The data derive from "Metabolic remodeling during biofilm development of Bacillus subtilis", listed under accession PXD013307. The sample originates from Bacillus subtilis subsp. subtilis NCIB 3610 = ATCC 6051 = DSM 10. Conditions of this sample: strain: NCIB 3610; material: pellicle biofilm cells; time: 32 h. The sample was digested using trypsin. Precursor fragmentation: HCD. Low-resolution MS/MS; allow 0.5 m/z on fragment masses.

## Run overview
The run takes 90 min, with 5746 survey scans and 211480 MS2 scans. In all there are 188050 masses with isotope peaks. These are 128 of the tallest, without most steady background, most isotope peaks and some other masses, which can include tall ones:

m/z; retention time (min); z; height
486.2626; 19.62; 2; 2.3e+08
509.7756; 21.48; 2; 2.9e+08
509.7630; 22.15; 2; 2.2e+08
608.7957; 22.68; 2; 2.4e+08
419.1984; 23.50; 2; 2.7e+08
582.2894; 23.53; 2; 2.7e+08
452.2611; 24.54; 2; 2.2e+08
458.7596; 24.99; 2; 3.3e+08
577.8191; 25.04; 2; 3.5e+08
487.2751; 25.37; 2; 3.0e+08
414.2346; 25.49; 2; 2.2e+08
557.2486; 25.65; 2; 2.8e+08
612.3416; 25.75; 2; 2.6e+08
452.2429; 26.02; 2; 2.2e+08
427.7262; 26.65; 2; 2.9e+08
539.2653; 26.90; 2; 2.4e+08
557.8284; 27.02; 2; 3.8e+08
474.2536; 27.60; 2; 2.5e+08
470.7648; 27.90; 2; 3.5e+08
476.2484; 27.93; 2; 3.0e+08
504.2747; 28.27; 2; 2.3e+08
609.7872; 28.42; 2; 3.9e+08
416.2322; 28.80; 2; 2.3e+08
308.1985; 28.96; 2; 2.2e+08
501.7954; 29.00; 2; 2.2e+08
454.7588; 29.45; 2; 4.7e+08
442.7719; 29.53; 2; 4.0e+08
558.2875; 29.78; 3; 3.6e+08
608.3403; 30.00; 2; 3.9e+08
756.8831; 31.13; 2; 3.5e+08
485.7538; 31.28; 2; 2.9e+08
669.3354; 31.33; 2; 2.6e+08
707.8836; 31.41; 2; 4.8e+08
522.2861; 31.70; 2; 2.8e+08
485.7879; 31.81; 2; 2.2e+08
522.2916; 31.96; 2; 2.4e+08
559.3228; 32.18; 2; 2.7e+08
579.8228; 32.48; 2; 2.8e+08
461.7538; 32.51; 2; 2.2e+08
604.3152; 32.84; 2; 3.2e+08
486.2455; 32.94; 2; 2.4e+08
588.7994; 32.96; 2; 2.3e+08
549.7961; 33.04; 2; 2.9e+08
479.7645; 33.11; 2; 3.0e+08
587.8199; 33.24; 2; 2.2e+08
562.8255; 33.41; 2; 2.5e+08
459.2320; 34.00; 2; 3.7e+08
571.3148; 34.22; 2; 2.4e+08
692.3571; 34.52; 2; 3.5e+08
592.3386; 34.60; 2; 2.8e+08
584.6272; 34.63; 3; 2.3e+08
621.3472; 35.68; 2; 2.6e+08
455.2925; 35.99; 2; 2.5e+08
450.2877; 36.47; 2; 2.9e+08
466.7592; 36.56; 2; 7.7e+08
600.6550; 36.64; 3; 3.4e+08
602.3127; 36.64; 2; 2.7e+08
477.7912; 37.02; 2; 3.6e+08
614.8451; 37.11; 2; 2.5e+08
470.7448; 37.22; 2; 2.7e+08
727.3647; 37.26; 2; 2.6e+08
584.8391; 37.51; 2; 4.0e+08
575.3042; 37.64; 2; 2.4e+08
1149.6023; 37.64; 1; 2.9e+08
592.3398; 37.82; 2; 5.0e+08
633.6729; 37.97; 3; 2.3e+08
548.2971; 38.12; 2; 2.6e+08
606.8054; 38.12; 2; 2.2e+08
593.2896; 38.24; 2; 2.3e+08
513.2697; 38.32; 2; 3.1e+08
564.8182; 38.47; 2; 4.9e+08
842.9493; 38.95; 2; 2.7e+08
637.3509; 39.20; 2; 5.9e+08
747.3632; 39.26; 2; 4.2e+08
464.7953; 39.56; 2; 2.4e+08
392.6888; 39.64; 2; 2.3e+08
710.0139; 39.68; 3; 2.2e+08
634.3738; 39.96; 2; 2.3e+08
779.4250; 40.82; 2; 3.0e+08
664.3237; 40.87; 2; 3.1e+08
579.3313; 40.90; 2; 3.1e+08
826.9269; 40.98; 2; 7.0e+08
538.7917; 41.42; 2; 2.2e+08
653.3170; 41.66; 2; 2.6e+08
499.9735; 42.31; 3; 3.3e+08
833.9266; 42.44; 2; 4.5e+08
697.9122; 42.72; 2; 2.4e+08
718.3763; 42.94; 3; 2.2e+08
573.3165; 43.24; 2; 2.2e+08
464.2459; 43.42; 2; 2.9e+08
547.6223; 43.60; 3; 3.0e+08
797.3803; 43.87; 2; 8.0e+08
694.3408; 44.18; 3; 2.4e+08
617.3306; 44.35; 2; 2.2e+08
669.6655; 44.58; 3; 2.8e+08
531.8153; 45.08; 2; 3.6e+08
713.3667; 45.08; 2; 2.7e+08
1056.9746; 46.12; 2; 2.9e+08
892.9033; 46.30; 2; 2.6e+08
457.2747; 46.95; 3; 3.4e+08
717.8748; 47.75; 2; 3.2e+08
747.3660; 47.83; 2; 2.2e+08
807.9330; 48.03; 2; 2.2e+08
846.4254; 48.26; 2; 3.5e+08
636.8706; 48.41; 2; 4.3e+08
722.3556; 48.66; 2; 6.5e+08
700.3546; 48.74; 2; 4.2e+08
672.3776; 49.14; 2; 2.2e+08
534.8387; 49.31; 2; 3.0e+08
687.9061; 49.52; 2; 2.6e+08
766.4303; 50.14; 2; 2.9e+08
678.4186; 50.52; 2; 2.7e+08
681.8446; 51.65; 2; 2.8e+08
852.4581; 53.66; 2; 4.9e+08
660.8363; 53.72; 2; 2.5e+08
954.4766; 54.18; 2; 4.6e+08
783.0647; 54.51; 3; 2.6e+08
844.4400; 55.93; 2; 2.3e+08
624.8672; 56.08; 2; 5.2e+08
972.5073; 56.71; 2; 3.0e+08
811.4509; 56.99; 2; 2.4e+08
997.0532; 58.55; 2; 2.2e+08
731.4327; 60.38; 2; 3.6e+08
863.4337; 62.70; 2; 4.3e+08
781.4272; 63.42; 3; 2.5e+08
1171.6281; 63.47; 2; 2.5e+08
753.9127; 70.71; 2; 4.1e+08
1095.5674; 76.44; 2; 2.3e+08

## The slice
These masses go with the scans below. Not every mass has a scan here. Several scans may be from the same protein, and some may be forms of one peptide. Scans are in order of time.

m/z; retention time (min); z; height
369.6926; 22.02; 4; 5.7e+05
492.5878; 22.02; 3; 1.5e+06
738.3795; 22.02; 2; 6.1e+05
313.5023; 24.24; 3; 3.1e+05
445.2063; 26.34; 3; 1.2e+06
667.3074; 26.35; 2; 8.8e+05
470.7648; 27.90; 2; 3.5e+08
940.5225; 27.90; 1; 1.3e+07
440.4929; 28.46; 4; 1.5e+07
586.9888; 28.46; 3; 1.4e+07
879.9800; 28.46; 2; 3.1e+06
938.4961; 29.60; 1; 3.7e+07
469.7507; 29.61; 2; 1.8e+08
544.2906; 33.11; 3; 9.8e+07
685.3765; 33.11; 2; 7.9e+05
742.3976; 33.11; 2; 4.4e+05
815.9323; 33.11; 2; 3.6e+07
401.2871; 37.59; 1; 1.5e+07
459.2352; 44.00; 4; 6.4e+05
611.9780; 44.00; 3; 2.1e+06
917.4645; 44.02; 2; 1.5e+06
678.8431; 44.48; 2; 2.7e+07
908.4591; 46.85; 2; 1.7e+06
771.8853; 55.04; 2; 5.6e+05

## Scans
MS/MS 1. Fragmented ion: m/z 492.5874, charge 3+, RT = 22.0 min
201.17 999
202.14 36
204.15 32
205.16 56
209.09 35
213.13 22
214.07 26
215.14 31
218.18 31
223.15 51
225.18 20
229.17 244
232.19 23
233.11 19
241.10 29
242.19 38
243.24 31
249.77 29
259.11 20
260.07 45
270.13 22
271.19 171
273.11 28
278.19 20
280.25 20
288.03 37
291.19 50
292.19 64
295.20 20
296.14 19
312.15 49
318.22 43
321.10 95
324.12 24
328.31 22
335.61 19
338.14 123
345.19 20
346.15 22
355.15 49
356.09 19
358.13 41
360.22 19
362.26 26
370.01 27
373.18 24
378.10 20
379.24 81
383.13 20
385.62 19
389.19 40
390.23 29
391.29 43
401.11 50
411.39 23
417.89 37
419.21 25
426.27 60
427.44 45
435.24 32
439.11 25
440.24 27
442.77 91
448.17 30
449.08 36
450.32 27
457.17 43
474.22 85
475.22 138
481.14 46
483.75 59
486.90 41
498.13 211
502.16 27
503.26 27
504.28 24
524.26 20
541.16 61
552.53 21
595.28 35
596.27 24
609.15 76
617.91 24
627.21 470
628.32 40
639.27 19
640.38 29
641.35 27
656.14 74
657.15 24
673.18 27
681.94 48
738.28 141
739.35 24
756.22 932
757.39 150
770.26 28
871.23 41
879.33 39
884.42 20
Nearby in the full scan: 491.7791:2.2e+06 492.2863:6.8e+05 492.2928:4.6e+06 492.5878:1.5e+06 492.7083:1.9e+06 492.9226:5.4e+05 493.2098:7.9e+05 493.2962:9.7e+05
Interpreted peaks:
218.18: y2 +AK
426.27: y4 +AH
541.16: y5 +D
271.19: y5++
379.24: y7++ +TD
242.19: b2 +IK
201.17: y2-NH3
338.14: y3-NH3 or b3-NH3
Peptide: IKLSYNTDDAHAK [secure, 99%]

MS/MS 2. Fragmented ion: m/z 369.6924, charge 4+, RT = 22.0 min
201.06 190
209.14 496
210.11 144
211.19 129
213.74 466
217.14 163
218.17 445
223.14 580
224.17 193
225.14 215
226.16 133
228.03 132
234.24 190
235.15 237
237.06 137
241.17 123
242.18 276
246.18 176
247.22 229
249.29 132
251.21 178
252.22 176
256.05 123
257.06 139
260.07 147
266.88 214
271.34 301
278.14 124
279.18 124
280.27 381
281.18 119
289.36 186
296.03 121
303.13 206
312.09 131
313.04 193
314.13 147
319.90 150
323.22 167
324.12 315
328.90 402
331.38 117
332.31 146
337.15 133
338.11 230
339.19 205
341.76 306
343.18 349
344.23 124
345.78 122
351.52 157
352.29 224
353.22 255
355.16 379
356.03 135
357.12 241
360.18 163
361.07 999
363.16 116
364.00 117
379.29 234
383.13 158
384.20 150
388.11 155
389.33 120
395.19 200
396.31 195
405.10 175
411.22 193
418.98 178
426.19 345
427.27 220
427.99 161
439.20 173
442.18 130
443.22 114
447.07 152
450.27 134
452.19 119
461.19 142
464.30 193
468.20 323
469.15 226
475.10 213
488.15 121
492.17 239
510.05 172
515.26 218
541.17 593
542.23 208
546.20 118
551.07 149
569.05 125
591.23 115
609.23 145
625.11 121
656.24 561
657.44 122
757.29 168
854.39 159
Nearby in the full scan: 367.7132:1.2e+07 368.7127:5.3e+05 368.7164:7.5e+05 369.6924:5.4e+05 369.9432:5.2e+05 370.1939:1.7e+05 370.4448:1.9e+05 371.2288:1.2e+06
Same neutral mass as scan 1, in a different charge state and at about the same time. Shared peaks include that scan's b2, y2, y4, y5, y5++ and y7++.
Interpreted peaks:
218.17: y2 +AK
355.16: y3 +H
426.19: y4 +A
541.17: y5 +D
271.34: y5++
656.24: y6 +D
328.90: y6++
757.29: y7 +T
379.29: y7++
242.18: b2 +IK
442.18: b4 +LS
360.18: b6++ +YN
468.20: b8++ +TD
225.14: b2-NH3
337.15: y3-H2O or b3-H2O
542.23: y5 isotope
657.44: y6 isotope
Peptide: IKLSYNTDDAHAK [secure, 99%]

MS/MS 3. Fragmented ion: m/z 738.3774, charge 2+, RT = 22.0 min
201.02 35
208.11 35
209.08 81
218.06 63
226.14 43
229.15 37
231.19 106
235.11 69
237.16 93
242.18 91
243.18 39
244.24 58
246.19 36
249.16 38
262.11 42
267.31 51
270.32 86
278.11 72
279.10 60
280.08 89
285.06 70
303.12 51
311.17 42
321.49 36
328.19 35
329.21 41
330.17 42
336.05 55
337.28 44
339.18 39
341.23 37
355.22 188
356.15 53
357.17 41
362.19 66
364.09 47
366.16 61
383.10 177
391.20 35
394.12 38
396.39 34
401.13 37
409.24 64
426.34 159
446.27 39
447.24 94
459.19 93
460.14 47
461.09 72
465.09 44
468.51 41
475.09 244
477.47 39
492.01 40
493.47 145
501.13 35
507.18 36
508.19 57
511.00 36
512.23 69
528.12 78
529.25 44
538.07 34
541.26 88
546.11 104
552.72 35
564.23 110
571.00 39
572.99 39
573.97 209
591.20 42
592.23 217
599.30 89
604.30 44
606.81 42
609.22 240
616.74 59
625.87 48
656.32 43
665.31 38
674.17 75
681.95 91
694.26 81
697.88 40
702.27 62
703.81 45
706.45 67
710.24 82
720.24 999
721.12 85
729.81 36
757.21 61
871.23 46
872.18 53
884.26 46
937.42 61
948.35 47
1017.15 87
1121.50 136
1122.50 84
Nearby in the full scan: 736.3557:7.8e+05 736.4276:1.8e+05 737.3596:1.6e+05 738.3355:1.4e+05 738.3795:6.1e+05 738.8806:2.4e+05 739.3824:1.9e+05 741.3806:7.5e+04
Same neutral mass as scan 1, at another charge and at about the same time. Recurring here: scan 1's b2, y2, y4 and y5.
Interpreted peaks:
218.06: y2 +AK
426.34: y4 +AH
541.26: y5 +D
656.32: y6 +D
681.95: y12++
242.18: b2 +IK
409.24: y4-NH3
355.22: y3 or b3
1121.50: y10 or b10
Peptide: IKLSYNTDDAHAK [secure, 99%]

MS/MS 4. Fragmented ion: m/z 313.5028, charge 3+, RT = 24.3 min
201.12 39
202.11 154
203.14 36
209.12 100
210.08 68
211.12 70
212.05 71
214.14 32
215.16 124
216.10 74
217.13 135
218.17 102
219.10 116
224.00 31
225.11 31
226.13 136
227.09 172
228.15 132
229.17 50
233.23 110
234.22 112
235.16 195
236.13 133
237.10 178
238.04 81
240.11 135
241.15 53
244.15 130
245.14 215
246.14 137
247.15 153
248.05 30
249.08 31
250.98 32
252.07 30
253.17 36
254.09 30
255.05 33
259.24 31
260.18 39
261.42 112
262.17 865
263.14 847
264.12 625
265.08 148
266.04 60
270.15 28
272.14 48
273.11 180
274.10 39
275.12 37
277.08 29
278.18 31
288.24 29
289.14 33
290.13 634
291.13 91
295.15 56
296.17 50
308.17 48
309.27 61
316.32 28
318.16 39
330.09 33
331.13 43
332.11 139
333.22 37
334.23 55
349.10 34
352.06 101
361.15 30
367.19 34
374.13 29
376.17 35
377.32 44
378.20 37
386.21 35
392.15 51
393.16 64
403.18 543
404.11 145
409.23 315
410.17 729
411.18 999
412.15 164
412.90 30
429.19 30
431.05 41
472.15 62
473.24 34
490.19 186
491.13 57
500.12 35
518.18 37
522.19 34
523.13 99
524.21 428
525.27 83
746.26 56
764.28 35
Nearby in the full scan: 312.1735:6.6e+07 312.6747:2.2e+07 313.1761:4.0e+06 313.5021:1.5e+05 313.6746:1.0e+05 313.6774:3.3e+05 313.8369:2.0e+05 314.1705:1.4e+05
Interpreted peaks:
290.13: y2 +DR
403.18: y3 +L
202.11: y3++
490.19: y4 +S
764.28: b7
273.11: y2-NH3
404.11: y3 isotope
491.13: y4 isotope
Peptide: ALTYSLDR [probable, 95%]

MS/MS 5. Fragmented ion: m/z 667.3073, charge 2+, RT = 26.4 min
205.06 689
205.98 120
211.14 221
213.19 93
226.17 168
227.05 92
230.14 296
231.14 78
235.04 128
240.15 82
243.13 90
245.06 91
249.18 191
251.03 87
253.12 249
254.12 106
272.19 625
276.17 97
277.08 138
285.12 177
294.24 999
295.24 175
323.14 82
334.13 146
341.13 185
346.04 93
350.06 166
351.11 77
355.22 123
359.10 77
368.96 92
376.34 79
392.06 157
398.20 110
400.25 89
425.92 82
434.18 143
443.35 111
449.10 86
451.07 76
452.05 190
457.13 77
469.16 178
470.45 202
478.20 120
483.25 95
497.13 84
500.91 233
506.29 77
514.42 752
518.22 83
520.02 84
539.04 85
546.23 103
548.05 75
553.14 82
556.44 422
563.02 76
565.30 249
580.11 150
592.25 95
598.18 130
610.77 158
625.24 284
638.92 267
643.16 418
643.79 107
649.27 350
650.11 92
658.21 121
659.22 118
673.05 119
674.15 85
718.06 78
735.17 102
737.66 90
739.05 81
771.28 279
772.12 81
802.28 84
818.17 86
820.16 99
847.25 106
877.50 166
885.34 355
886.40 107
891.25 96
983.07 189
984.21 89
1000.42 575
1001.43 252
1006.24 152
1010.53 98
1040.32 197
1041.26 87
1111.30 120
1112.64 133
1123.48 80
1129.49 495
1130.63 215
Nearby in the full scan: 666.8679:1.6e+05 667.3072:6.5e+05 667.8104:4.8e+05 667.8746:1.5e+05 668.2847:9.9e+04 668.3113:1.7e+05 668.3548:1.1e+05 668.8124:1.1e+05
Interpreted peaks:
294.24: y2 +FK
457.13: y3 +Y
514.42: y4 +G
643.16: y5 +E
771.28: y6 +K
885.34: y7 +N
443.35: y7++
1000.42: y8 +D
500.91: y8++
1129.49: y9 +E
638.92: y10++ +F
205.06: b2 +GF
334.13: b3 +E
449.10: b4 +D
563.02: b5 +N
820.16: b7 +KE
1040.32: b9 +GY
276.17: y2-H2O
556.44: y9-H2O++
546.23: b5-NH3
802.28: b7-H2O
658.21: p-H2O++
772.12: y6 isotope
886.40: y7 isotope
1001.43: y8 isotope
1041.26: b9 isotope
1130.63: y9 isotope
Peptide: GFEDNKEGYFK [secure, 99%]

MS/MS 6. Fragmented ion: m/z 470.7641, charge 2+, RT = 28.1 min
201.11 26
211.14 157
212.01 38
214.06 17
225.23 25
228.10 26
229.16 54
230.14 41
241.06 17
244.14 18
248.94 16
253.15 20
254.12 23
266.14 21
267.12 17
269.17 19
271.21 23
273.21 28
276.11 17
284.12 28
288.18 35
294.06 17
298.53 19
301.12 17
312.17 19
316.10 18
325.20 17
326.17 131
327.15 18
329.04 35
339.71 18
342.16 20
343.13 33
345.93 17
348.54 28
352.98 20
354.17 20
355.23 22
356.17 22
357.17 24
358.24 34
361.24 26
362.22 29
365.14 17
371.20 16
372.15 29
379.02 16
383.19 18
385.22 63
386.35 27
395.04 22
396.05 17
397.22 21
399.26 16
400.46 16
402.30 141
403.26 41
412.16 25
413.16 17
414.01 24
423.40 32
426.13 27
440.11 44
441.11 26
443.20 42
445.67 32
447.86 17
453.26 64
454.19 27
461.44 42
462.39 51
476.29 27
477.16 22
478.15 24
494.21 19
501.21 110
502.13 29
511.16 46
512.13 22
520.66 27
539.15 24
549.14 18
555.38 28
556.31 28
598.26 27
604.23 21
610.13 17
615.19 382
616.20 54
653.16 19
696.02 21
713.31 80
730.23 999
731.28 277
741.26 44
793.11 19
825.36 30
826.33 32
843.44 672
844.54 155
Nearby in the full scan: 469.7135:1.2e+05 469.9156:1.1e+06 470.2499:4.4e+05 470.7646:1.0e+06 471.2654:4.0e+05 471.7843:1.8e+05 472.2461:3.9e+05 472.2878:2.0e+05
Interpreted peaks:
288.18: y2 +IR
402.30: y3 +N
501.21: y4 +V
615.19: y5 +N
730.23: y6 +D
843.44: y7 +L
211.14: b2 +PL
326.17: b3 +D
440.11: b4 +N
539.15: b5 +V
385.22: y3-NH3
713.31: y6-NH3
403.26: y3 isotope
502.13: y4 isotope
616.20: y5 isotope
731.28: y6 isotope
844.54: y7 isotope
Peptide: PLDNVNIR [secure, 99%]

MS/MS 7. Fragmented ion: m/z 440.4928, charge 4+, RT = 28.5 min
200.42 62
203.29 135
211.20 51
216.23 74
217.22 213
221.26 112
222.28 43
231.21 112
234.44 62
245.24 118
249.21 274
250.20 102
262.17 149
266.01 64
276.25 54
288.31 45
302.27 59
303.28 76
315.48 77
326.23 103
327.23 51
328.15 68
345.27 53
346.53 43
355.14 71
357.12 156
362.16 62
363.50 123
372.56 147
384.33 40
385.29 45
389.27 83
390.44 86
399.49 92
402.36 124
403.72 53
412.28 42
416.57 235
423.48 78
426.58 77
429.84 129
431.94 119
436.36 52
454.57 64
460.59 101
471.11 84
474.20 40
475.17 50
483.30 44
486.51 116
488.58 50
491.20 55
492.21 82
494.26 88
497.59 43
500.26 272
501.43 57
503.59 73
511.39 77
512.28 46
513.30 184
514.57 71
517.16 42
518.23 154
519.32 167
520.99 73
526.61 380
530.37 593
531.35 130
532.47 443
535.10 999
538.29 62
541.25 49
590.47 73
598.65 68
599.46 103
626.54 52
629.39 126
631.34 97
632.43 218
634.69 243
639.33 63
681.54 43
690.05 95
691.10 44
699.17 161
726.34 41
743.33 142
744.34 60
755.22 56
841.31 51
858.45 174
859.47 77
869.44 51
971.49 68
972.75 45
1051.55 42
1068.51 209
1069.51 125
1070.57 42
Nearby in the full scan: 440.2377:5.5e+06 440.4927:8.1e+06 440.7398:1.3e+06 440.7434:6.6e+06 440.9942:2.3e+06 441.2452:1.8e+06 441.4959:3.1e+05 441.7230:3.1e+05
Interpreted peaks:
303.28: y2 +RK
530.37: y4 +NI
629.39: y5 +V
743.33: y6 +N
858.45: y7 +D
429.84: y7++
971.49: y8 +L
486.51: y8++
1068.51: y9 +P
535.10: y9++
357.12: y9+++
634.69: y11++ +AK
699.17: y12++ +E
262.17: b2 +FN
492.21: b4 +TE
513.30: y4-NH3
690.05: y12-H2O++
474.20: b4-H2O
475.17: b4-NH3
531.35: y4 isotope
744.34: y6 isotope
859.47: y7 isotope
1069.51: y9 isotope
Peptide: FNTEAKPLDNVNIRK [secure, 99%]

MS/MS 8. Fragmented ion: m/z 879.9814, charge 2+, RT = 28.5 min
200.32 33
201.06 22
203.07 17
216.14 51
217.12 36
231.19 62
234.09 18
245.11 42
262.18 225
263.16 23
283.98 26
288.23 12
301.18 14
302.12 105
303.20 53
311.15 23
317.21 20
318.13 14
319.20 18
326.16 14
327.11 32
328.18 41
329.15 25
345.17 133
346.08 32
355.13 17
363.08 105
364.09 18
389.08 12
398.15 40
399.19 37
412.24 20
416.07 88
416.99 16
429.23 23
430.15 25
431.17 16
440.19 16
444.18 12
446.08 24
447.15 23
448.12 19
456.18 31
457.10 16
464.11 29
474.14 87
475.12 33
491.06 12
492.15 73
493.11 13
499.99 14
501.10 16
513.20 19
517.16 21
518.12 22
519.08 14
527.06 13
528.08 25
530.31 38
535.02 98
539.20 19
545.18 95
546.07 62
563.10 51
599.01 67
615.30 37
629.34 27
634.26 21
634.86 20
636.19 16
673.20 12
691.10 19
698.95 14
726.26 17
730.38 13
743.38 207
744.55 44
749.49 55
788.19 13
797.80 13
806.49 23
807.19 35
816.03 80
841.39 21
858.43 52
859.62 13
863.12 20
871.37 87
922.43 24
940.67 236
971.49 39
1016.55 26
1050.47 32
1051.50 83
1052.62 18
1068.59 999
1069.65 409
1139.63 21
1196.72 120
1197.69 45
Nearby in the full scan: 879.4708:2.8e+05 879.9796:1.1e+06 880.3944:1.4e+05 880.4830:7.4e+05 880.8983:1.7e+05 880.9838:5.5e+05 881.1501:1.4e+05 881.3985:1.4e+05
Same neutral mass as scan 7, in a different charge state and at about the same time. The peaks in common include scan 7's y2, y4, y5, y6, y7, y8, y9 and y9++.
Interpreted peaks:
303.20: y2 +RK
416.07: y3 +I
530.31: y4 +N
629.34: y5 +V
743.38: y6 +N
858.43: y7 +D
971.49: y8 +L
1068.59: y9 +P
535.02: y9++
1196.72: y10 +K
749.49: y13++ +TEA
806.49: y14++ +N
262.18: b2 +FN
363.08: b3 +T
492.15: b4 +E
563.10: b5 +A
1016.55: b9
398.15: y3-H2O
841.39: y7-NH3
1050.47: y9-H2O
1051.50: y9-NH3
245.11: b2-NH3
345.17: b3-H2O
474.14: b4-H2O
545.18: b5-H2O
464.11: a4
364.09: b3 isotope
416.99: y3 isotope
493.11: b4 isotope
744.55: y6 isotope
859.62: y7 isotope
1052.62: y9-NH3 isotope
1069.65: y9 isotope
1197.69: y10 isotope
Peptide: FNTEAKPLDNVNIRK [secure, 99%]

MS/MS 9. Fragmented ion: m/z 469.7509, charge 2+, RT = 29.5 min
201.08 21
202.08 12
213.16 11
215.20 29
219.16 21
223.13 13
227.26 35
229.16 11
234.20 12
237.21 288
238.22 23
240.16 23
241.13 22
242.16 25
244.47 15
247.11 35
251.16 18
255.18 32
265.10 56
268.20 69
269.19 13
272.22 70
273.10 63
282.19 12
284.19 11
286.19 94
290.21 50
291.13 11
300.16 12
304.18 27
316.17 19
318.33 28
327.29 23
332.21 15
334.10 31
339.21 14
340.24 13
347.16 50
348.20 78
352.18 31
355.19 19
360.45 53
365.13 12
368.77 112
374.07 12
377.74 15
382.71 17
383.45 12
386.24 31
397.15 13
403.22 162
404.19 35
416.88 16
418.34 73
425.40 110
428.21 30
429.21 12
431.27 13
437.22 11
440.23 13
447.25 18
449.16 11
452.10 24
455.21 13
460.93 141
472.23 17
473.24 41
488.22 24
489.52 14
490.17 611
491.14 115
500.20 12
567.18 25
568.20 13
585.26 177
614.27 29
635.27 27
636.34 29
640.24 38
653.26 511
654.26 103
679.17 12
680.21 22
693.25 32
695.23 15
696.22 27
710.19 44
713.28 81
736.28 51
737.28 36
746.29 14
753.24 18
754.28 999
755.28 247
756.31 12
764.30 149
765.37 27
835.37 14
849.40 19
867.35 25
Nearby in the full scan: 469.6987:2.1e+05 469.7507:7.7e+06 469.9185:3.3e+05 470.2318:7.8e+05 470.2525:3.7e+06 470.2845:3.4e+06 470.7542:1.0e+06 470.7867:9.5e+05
Same neutral mass as scan 4, in a different charge state, but 5 min later. Shared peaks include scan 4's b7, y2, y3 and y4.
Interpreted peaks:
290.21: y2 +DR
403.22: y3 +L
490.17: y4 +S
653.26: y5 +Y
754.28: y6 +T
867.35: y7 +L
286.19: b3 +ALT
764.30: b7
386.24: y3-NH3
473.24: y4-NH3
635.27: y5-H2O
368.77: y6-H2O++
425.40: y7-H2O++
268.20: b3-H2O
460.93: p-H2O++
404.19: y3 isotope
491.14: y4 isotope
654.26: y5 isotope
755.28: y6 isotope
765.37: b7 isotope
Peptide: ALTYSLDR [secure, 99%]

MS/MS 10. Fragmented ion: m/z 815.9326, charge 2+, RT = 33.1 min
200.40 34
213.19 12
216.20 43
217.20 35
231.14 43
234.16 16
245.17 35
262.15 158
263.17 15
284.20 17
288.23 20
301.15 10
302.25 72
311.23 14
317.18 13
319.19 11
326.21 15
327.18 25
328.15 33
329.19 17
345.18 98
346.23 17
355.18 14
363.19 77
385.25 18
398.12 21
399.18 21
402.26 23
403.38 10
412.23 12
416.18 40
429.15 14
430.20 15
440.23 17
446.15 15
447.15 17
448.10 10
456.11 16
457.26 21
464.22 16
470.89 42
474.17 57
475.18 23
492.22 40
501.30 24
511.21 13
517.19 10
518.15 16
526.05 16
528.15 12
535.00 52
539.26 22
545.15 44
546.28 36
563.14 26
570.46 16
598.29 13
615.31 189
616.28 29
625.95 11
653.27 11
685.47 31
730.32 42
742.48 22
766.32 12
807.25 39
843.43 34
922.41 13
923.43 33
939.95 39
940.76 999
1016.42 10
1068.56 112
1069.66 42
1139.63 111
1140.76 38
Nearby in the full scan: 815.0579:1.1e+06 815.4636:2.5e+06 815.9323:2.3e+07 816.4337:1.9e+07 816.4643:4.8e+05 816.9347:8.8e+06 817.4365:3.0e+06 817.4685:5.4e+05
Relative to scan 7, this peptide measures about 128.09 Da lighter. Shared peaks include scan 7's b2 and b4. Moved by the same mass: that scan's y4 to 402.26 (y3 here), y5 to 501.30 (y4 here), y6 to 615.31 (y5 here), y7 to 730.32 (y6 here), y8 to 843.43 (y7 here).
Interpreted peaks:
288.23: y2 +IR
402.26: y3 +N
501.30: y4 +V
615.31: y5 +N
730.32: y6 +D
843.43: y7 +L
940.76: y8 +P
470.89: y8++
1068.56: y9 +K
1139.63: y10 +A
685.47: y12++ +TE
742.48: y13++ +N
262.15: b2 +FN
363.19: b3 +T
492.22: b4 +E
563.14: b5 +A
923.43: y8-NH3
245.17: b2-NH3
345.18: b3-H2O
474.17: b4-H2O
545.15: b5-H2O
616.28: y5 isotope
1069.66: y9 isotope
1140.76: y10 isotope
Peptide: FNTEAKPLDNVNIR [secure, 99%]

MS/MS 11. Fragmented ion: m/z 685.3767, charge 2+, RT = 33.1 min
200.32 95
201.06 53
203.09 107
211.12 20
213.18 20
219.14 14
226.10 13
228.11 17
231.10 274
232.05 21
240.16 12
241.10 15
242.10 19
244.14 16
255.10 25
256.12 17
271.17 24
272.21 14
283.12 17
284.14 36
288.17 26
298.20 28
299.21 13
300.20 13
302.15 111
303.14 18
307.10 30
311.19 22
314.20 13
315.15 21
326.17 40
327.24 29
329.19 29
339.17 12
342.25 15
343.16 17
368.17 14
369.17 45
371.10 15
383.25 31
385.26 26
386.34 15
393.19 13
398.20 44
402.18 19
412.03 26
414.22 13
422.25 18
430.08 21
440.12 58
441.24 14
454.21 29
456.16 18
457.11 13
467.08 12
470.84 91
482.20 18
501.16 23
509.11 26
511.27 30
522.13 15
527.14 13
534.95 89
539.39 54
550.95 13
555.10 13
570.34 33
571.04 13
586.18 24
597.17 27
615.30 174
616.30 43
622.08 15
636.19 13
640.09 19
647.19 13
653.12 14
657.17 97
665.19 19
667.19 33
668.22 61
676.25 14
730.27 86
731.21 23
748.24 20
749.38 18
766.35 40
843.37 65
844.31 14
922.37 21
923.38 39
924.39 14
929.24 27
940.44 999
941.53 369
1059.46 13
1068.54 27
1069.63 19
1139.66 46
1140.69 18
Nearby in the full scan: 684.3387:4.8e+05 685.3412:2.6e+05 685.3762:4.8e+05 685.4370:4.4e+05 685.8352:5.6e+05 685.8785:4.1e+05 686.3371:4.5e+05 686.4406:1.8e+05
Relative to scan 10, the neutral mass is about 261.11 Da lighter. The two peak together, so the shorter may have broken off the longer in the ion source. Recurring here: that scan's y4, y5, y6, y7, y8, y8++, y9 and y10. Moved by the same mass: that scan's b4 to 231.10 (b2 here), b5 to 302.15 (b3 here).
Interpreted peaks:
288.17: y2 +IR
501.16: y4 +VN
615.30: y5 +N
730.27: y6 +D
843.37: y7 +L
940.44: y8 +P
470.84: y8++
1068.54: y9 +K
534.95: y9++
1139.66: y10 +A
570.34: y10++
231.10: b2 +TE
302.15: b3 +A
430.08: b4 +K
271.17: y2-NH3
385.26: y3-NH3
922.37: y8-H2O
923.38: y8-NH3
284.14: b3-H2O
412.03: b4-H2O
509.11: b5-H2O
203.09: a2
616.30: y5 isotope
731.21: y6 isotope
844.31: y7 isotope
924.39: y8-NH3 isotope
941.53: y8 isotope
1069.63: y9 isotope
1140.69: y10 isotope
Peptide: TEAKPLDNVNIR [secure, 99%]

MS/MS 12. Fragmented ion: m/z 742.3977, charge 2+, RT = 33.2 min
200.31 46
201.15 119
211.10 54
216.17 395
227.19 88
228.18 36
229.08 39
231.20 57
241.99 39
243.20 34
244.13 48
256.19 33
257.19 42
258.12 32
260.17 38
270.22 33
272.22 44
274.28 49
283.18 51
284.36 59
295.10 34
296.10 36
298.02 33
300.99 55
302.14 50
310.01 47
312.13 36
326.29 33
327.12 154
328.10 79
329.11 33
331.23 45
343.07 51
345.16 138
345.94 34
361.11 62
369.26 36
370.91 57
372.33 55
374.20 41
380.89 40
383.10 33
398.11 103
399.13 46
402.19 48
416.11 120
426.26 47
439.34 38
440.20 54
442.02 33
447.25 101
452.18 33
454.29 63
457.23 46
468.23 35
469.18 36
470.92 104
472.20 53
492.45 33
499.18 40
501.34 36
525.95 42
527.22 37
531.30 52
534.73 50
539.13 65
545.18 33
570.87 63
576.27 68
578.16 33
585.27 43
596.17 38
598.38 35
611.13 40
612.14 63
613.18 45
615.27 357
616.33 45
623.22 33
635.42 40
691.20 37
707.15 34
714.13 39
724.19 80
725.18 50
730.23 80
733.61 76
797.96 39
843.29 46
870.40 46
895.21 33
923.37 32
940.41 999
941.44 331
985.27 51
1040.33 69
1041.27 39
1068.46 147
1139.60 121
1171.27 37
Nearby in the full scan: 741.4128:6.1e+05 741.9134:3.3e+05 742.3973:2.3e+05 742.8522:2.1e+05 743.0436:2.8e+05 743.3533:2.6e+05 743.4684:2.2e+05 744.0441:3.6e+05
Against scan 11, this peptide measures about 114.04 Da heavier. The two peak together, so the shorter may have broken off the longer in the ion source. The peaks in common include that scan's y4, y5, y6, y8, y8++, y9 and y10. Moved by the same mass: that scan's b2 to 345.16 (b3 here), b3 to 416.11 (b4 here), y2 to 402.19 (y3 here).
Interpreted peaks:
402.19: y3 +NIR
501.34: y4 +V
615.27: y5 +N
730.23: y6 +D
940.41: y8 +PL
470.92: y8++
1068.46: y9 +K
1139.60: y10 +A
216.17: b2 +NT
345.16: b3 +E
416.11: b4 +A
327.12: b3-H2O
398.11: b4-H2O
527.22: b5-NH3
623.22: b6-H2O
616.33: y5 isotope
941.44: y8 isotope
Peptide: NTEAKPLDNVNIR [secure, 99%]

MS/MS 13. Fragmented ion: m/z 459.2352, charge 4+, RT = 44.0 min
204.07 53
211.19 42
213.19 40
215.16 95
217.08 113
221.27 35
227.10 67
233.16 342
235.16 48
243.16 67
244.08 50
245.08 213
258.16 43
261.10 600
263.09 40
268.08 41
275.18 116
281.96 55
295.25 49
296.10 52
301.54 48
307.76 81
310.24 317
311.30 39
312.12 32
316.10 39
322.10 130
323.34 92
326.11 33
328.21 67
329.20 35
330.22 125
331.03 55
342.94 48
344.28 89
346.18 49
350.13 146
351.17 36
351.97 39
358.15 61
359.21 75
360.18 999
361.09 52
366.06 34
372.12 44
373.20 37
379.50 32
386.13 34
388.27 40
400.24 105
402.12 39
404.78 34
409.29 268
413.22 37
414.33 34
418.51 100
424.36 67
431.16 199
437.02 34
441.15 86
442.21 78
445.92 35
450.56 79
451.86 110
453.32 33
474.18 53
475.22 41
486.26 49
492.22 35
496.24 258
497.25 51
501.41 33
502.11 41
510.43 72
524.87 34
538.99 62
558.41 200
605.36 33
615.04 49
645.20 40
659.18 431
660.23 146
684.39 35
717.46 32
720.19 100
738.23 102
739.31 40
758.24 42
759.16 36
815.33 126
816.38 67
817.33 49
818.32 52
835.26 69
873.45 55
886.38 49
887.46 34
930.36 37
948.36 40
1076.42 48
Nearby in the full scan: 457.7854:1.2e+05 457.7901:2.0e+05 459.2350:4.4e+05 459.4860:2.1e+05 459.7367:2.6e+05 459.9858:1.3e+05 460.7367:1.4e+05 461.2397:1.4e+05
Interpreted peaks:
310.24: y2 +YK
496.24: y3 +W
659.18: y4 +Y
330.22: y4++
758.24: y5 +V
815.33: y6 +G
886.38: y7 +A
738.23: b7
418.51: b8++ +P
948.36: b9 +I
1076.42: b11 +AG
720.19: b7-H2O
409.29: b8-H2O++
497.25: y3 isotope
660.23: y4 isotope
739.31: b7 isotope
816.38: y6 isotope
887.46: y7 isotope
Peptide: DGSLHVEPIAGVYWYK [secure, 99%]

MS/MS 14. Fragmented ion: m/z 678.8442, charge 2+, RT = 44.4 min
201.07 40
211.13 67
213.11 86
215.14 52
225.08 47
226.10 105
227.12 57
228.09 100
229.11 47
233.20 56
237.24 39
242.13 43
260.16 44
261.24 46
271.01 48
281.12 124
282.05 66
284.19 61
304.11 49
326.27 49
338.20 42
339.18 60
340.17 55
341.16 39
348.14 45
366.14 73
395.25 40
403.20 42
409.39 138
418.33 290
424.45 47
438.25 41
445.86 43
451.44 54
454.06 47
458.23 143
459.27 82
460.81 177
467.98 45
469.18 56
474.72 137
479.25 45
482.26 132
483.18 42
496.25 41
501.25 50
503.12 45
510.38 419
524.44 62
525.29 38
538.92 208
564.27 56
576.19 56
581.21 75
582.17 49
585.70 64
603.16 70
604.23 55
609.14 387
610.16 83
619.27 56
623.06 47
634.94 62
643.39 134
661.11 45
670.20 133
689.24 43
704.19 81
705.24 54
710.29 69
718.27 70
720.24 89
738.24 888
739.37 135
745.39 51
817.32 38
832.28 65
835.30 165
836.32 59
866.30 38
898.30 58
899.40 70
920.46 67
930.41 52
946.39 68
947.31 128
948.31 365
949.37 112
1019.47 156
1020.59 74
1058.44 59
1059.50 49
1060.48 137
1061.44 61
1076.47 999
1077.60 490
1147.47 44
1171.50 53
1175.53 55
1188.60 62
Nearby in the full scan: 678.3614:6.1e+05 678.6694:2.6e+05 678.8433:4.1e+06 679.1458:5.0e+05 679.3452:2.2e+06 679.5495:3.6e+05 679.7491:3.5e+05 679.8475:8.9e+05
Against scan 13, the neutral mass is about 477.24 Da lighter. Recurring here: scan 13's b7, b8++, b9 and b11. Shifted by that mass: scan 13's y5 to 281.12 (y2 here), y6 to 338.20 (y3 here).
Interpreted peaks:
281.12: y2 +VY
338.20: y3 +G
619.27: y6 +PIA
260.16: b3 +DGS
609.14: b6 +LHV
738.24: b7 +E
835.30: b8 +P
418.33: b8++
948.31: b9 +I
474.72: b9++
1019.47: b10 +A
510.38: b10++
1076.47: b11 +G
538.92: b11++
1175.53: b12 +V
720.24: b7-H2O
817.32: b8-H2O
930.41: b9-H2O
1058.44: b11-H2O
482.26: a5
581.21: a6
710.29: a7
920.46: a9
610.16: b6 isotope
739.37: b7 isotope
836.32: b8 isotope
949.37: b9 isotope
1020.59: b10 isotope
1059.50: b11-H2O isotope
1077.60: b11 isotope
Peptide: DGSLHVEPIAGVY [secure, 99%]

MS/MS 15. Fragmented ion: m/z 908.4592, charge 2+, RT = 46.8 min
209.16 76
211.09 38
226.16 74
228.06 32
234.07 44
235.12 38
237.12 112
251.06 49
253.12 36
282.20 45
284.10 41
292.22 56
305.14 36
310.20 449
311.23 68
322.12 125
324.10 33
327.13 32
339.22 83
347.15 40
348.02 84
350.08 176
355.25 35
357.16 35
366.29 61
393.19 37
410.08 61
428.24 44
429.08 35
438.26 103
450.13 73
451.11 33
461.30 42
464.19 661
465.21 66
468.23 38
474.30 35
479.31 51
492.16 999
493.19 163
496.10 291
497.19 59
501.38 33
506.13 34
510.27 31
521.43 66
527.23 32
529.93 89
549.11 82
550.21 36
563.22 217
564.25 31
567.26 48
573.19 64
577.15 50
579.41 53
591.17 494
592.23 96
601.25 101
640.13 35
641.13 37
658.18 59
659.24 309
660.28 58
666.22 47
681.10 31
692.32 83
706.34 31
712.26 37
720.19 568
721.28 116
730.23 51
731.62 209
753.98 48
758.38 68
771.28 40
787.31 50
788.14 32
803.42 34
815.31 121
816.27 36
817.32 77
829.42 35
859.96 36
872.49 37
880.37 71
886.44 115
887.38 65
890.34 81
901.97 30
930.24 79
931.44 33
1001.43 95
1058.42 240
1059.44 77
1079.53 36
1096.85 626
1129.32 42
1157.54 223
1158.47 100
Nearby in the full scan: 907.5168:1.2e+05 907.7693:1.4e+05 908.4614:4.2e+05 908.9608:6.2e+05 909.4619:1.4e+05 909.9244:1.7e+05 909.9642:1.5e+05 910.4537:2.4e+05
Against scan 13, the neutral mass is about 18.01 Da lighter. Shared peaks include scan 13's y2, y3, y4, y5, y6 and y7. Moved by the same mass: that scan's b7 to 720.19, b11 to 1058.42.
Interpreted peaks:
310.20: y2 +YK
496.10: y3 +W
659.24: y4 +Y
758.38: y5 +V
815.31: y6 +G
886.44: y7 +A
731.62: y12++
492.16: b5
591.17: b6 +V
720.19: b7 +E
817.32: b8 +P
1001.43: b10 +IA
1058.42: b11 +G
529.93: b11++
1157.54: b12 +V
1079.53: y9-NH3
573.19: b6-H2O
327.13: a4
464.19: a5
563.22: a6
692.32: a7
493.19: b5 isotope
497.19: y3 isotope
592.23: b6 isotope
660.28: y4 isotope
721.28: b7 isotope
816.27: y6 isotope
887.38: y7 isotope
1059.44: b11 isotope
1158.47: b12 isotope
Peptide: D(-18.01)GSLHVEPIAGVYWYK [favoured, 70%]; or DGS(-18.01)LHVEPIAGVYWYK [outside chance, 20%]

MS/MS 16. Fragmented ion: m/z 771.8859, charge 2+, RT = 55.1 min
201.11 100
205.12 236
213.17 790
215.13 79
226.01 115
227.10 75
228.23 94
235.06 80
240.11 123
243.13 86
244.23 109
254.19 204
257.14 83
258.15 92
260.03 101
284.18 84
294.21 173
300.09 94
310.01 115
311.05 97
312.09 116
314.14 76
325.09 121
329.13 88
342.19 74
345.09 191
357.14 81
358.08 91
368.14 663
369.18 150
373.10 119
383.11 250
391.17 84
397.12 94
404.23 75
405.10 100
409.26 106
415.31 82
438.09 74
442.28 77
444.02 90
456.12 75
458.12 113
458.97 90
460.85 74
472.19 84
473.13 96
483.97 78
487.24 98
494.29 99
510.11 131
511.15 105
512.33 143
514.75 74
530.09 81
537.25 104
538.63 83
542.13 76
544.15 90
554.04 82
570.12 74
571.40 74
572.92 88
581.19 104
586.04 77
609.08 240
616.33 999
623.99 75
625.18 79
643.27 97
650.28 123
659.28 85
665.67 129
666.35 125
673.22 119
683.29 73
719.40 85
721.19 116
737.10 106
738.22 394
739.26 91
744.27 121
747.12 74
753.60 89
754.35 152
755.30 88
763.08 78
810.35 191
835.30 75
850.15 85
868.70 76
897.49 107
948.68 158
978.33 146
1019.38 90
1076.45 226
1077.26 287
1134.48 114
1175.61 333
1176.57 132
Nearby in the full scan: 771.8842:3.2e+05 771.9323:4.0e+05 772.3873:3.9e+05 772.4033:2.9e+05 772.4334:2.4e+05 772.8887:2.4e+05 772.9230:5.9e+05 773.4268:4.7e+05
Relative to scan 14, this peptide measures about 186.08 Da heavier. Shared peaks include that scan's b3, b6, b7, b8, b10, b11 and b12.
Interpreted peaks:
205.12: y1 +W
368.14: y2 +Y
586.04: y10++
260.03: b3 +DGS
373.10: b4 +L
510.11: b5 +H
609.08: b6 +V
738.22: b7 +E
835.30: b8 +P
1019.38: b10 +IA
1076.45: b11 +G
1175.61: b12 +V
345.09: a4
581.19: a6
763.08: p-H2O++
369.18: y2 isotope
739.26: b7 isotope
1176.57: b12 isotope
Peptide: DGSLHVEPIAGVYW [secure, 99%]

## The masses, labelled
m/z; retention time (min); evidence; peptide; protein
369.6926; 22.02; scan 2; IKLSYNTDDAHAK; oppA
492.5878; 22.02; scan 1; IKLSYNTDDAHAK; oppA
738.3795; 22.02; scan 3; IKLSYNTDDAHAK; oppA
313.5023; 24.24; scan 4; ALTYSLDR; oppA
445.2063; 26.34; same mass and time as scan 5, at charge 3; GFEDNKEGYFK; oppA
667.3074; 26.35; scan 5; GFEDNKEGYFK; oppA
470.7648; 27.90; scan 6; PLDNVNIR; oppA
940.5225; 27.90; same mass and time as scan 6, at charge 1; PLDNVNIR; oppA
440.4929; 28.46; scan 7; FNTEAKPLDNVNIRK; oppA
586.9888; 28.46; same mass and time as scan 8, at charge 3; FNTEAKPLDNVNIRK; oppA
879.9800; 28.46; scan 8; FNTEAKPLDNVNIRK; oppA
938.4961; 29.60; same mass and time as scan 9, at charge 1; ALTYSLDR; oppA
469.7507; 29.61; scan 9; ALTYSLDR; oppA
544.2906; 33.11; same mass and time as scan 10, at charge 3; FNTEAKPLDNVNIR; oppA
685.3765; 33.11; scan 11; TEAKPLDNVNIR; oppA
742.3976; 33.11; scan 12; NTEAKPLDNVNIR; oppA
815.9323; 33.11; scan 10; FNTEAKPLDNVNIR; oppA
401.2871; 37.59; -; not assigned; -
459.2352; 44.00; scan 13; DGSLHVEPIAGVYWYK; oppA
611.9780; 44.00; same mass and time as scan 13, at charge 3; DGSLHVEPIAGVYWYK; oppA
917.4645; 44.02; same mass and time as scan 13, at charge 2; DGSLHVEPIAGVYWYK; oppA
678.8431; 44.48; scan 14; DGSLHVEPIAGVY; oppA
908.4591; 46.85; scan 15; D(-18.01)GSLHVEPIAGVYWYK (site uncertain); oppA
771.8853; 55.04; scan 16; DGSLHVEPIAGVYW; oppA

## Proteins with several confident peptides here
- Scans 1, 2, 3, 4, 5, 6, 7, 8, 9, 10, 11, 12, 13, 14, 15 and 16: 11 peptides of Oligopeptide-binding protein OppA (oppA, P24141). These scans cover residues 289-327, 352-362 and 391-403 of its 545 residues.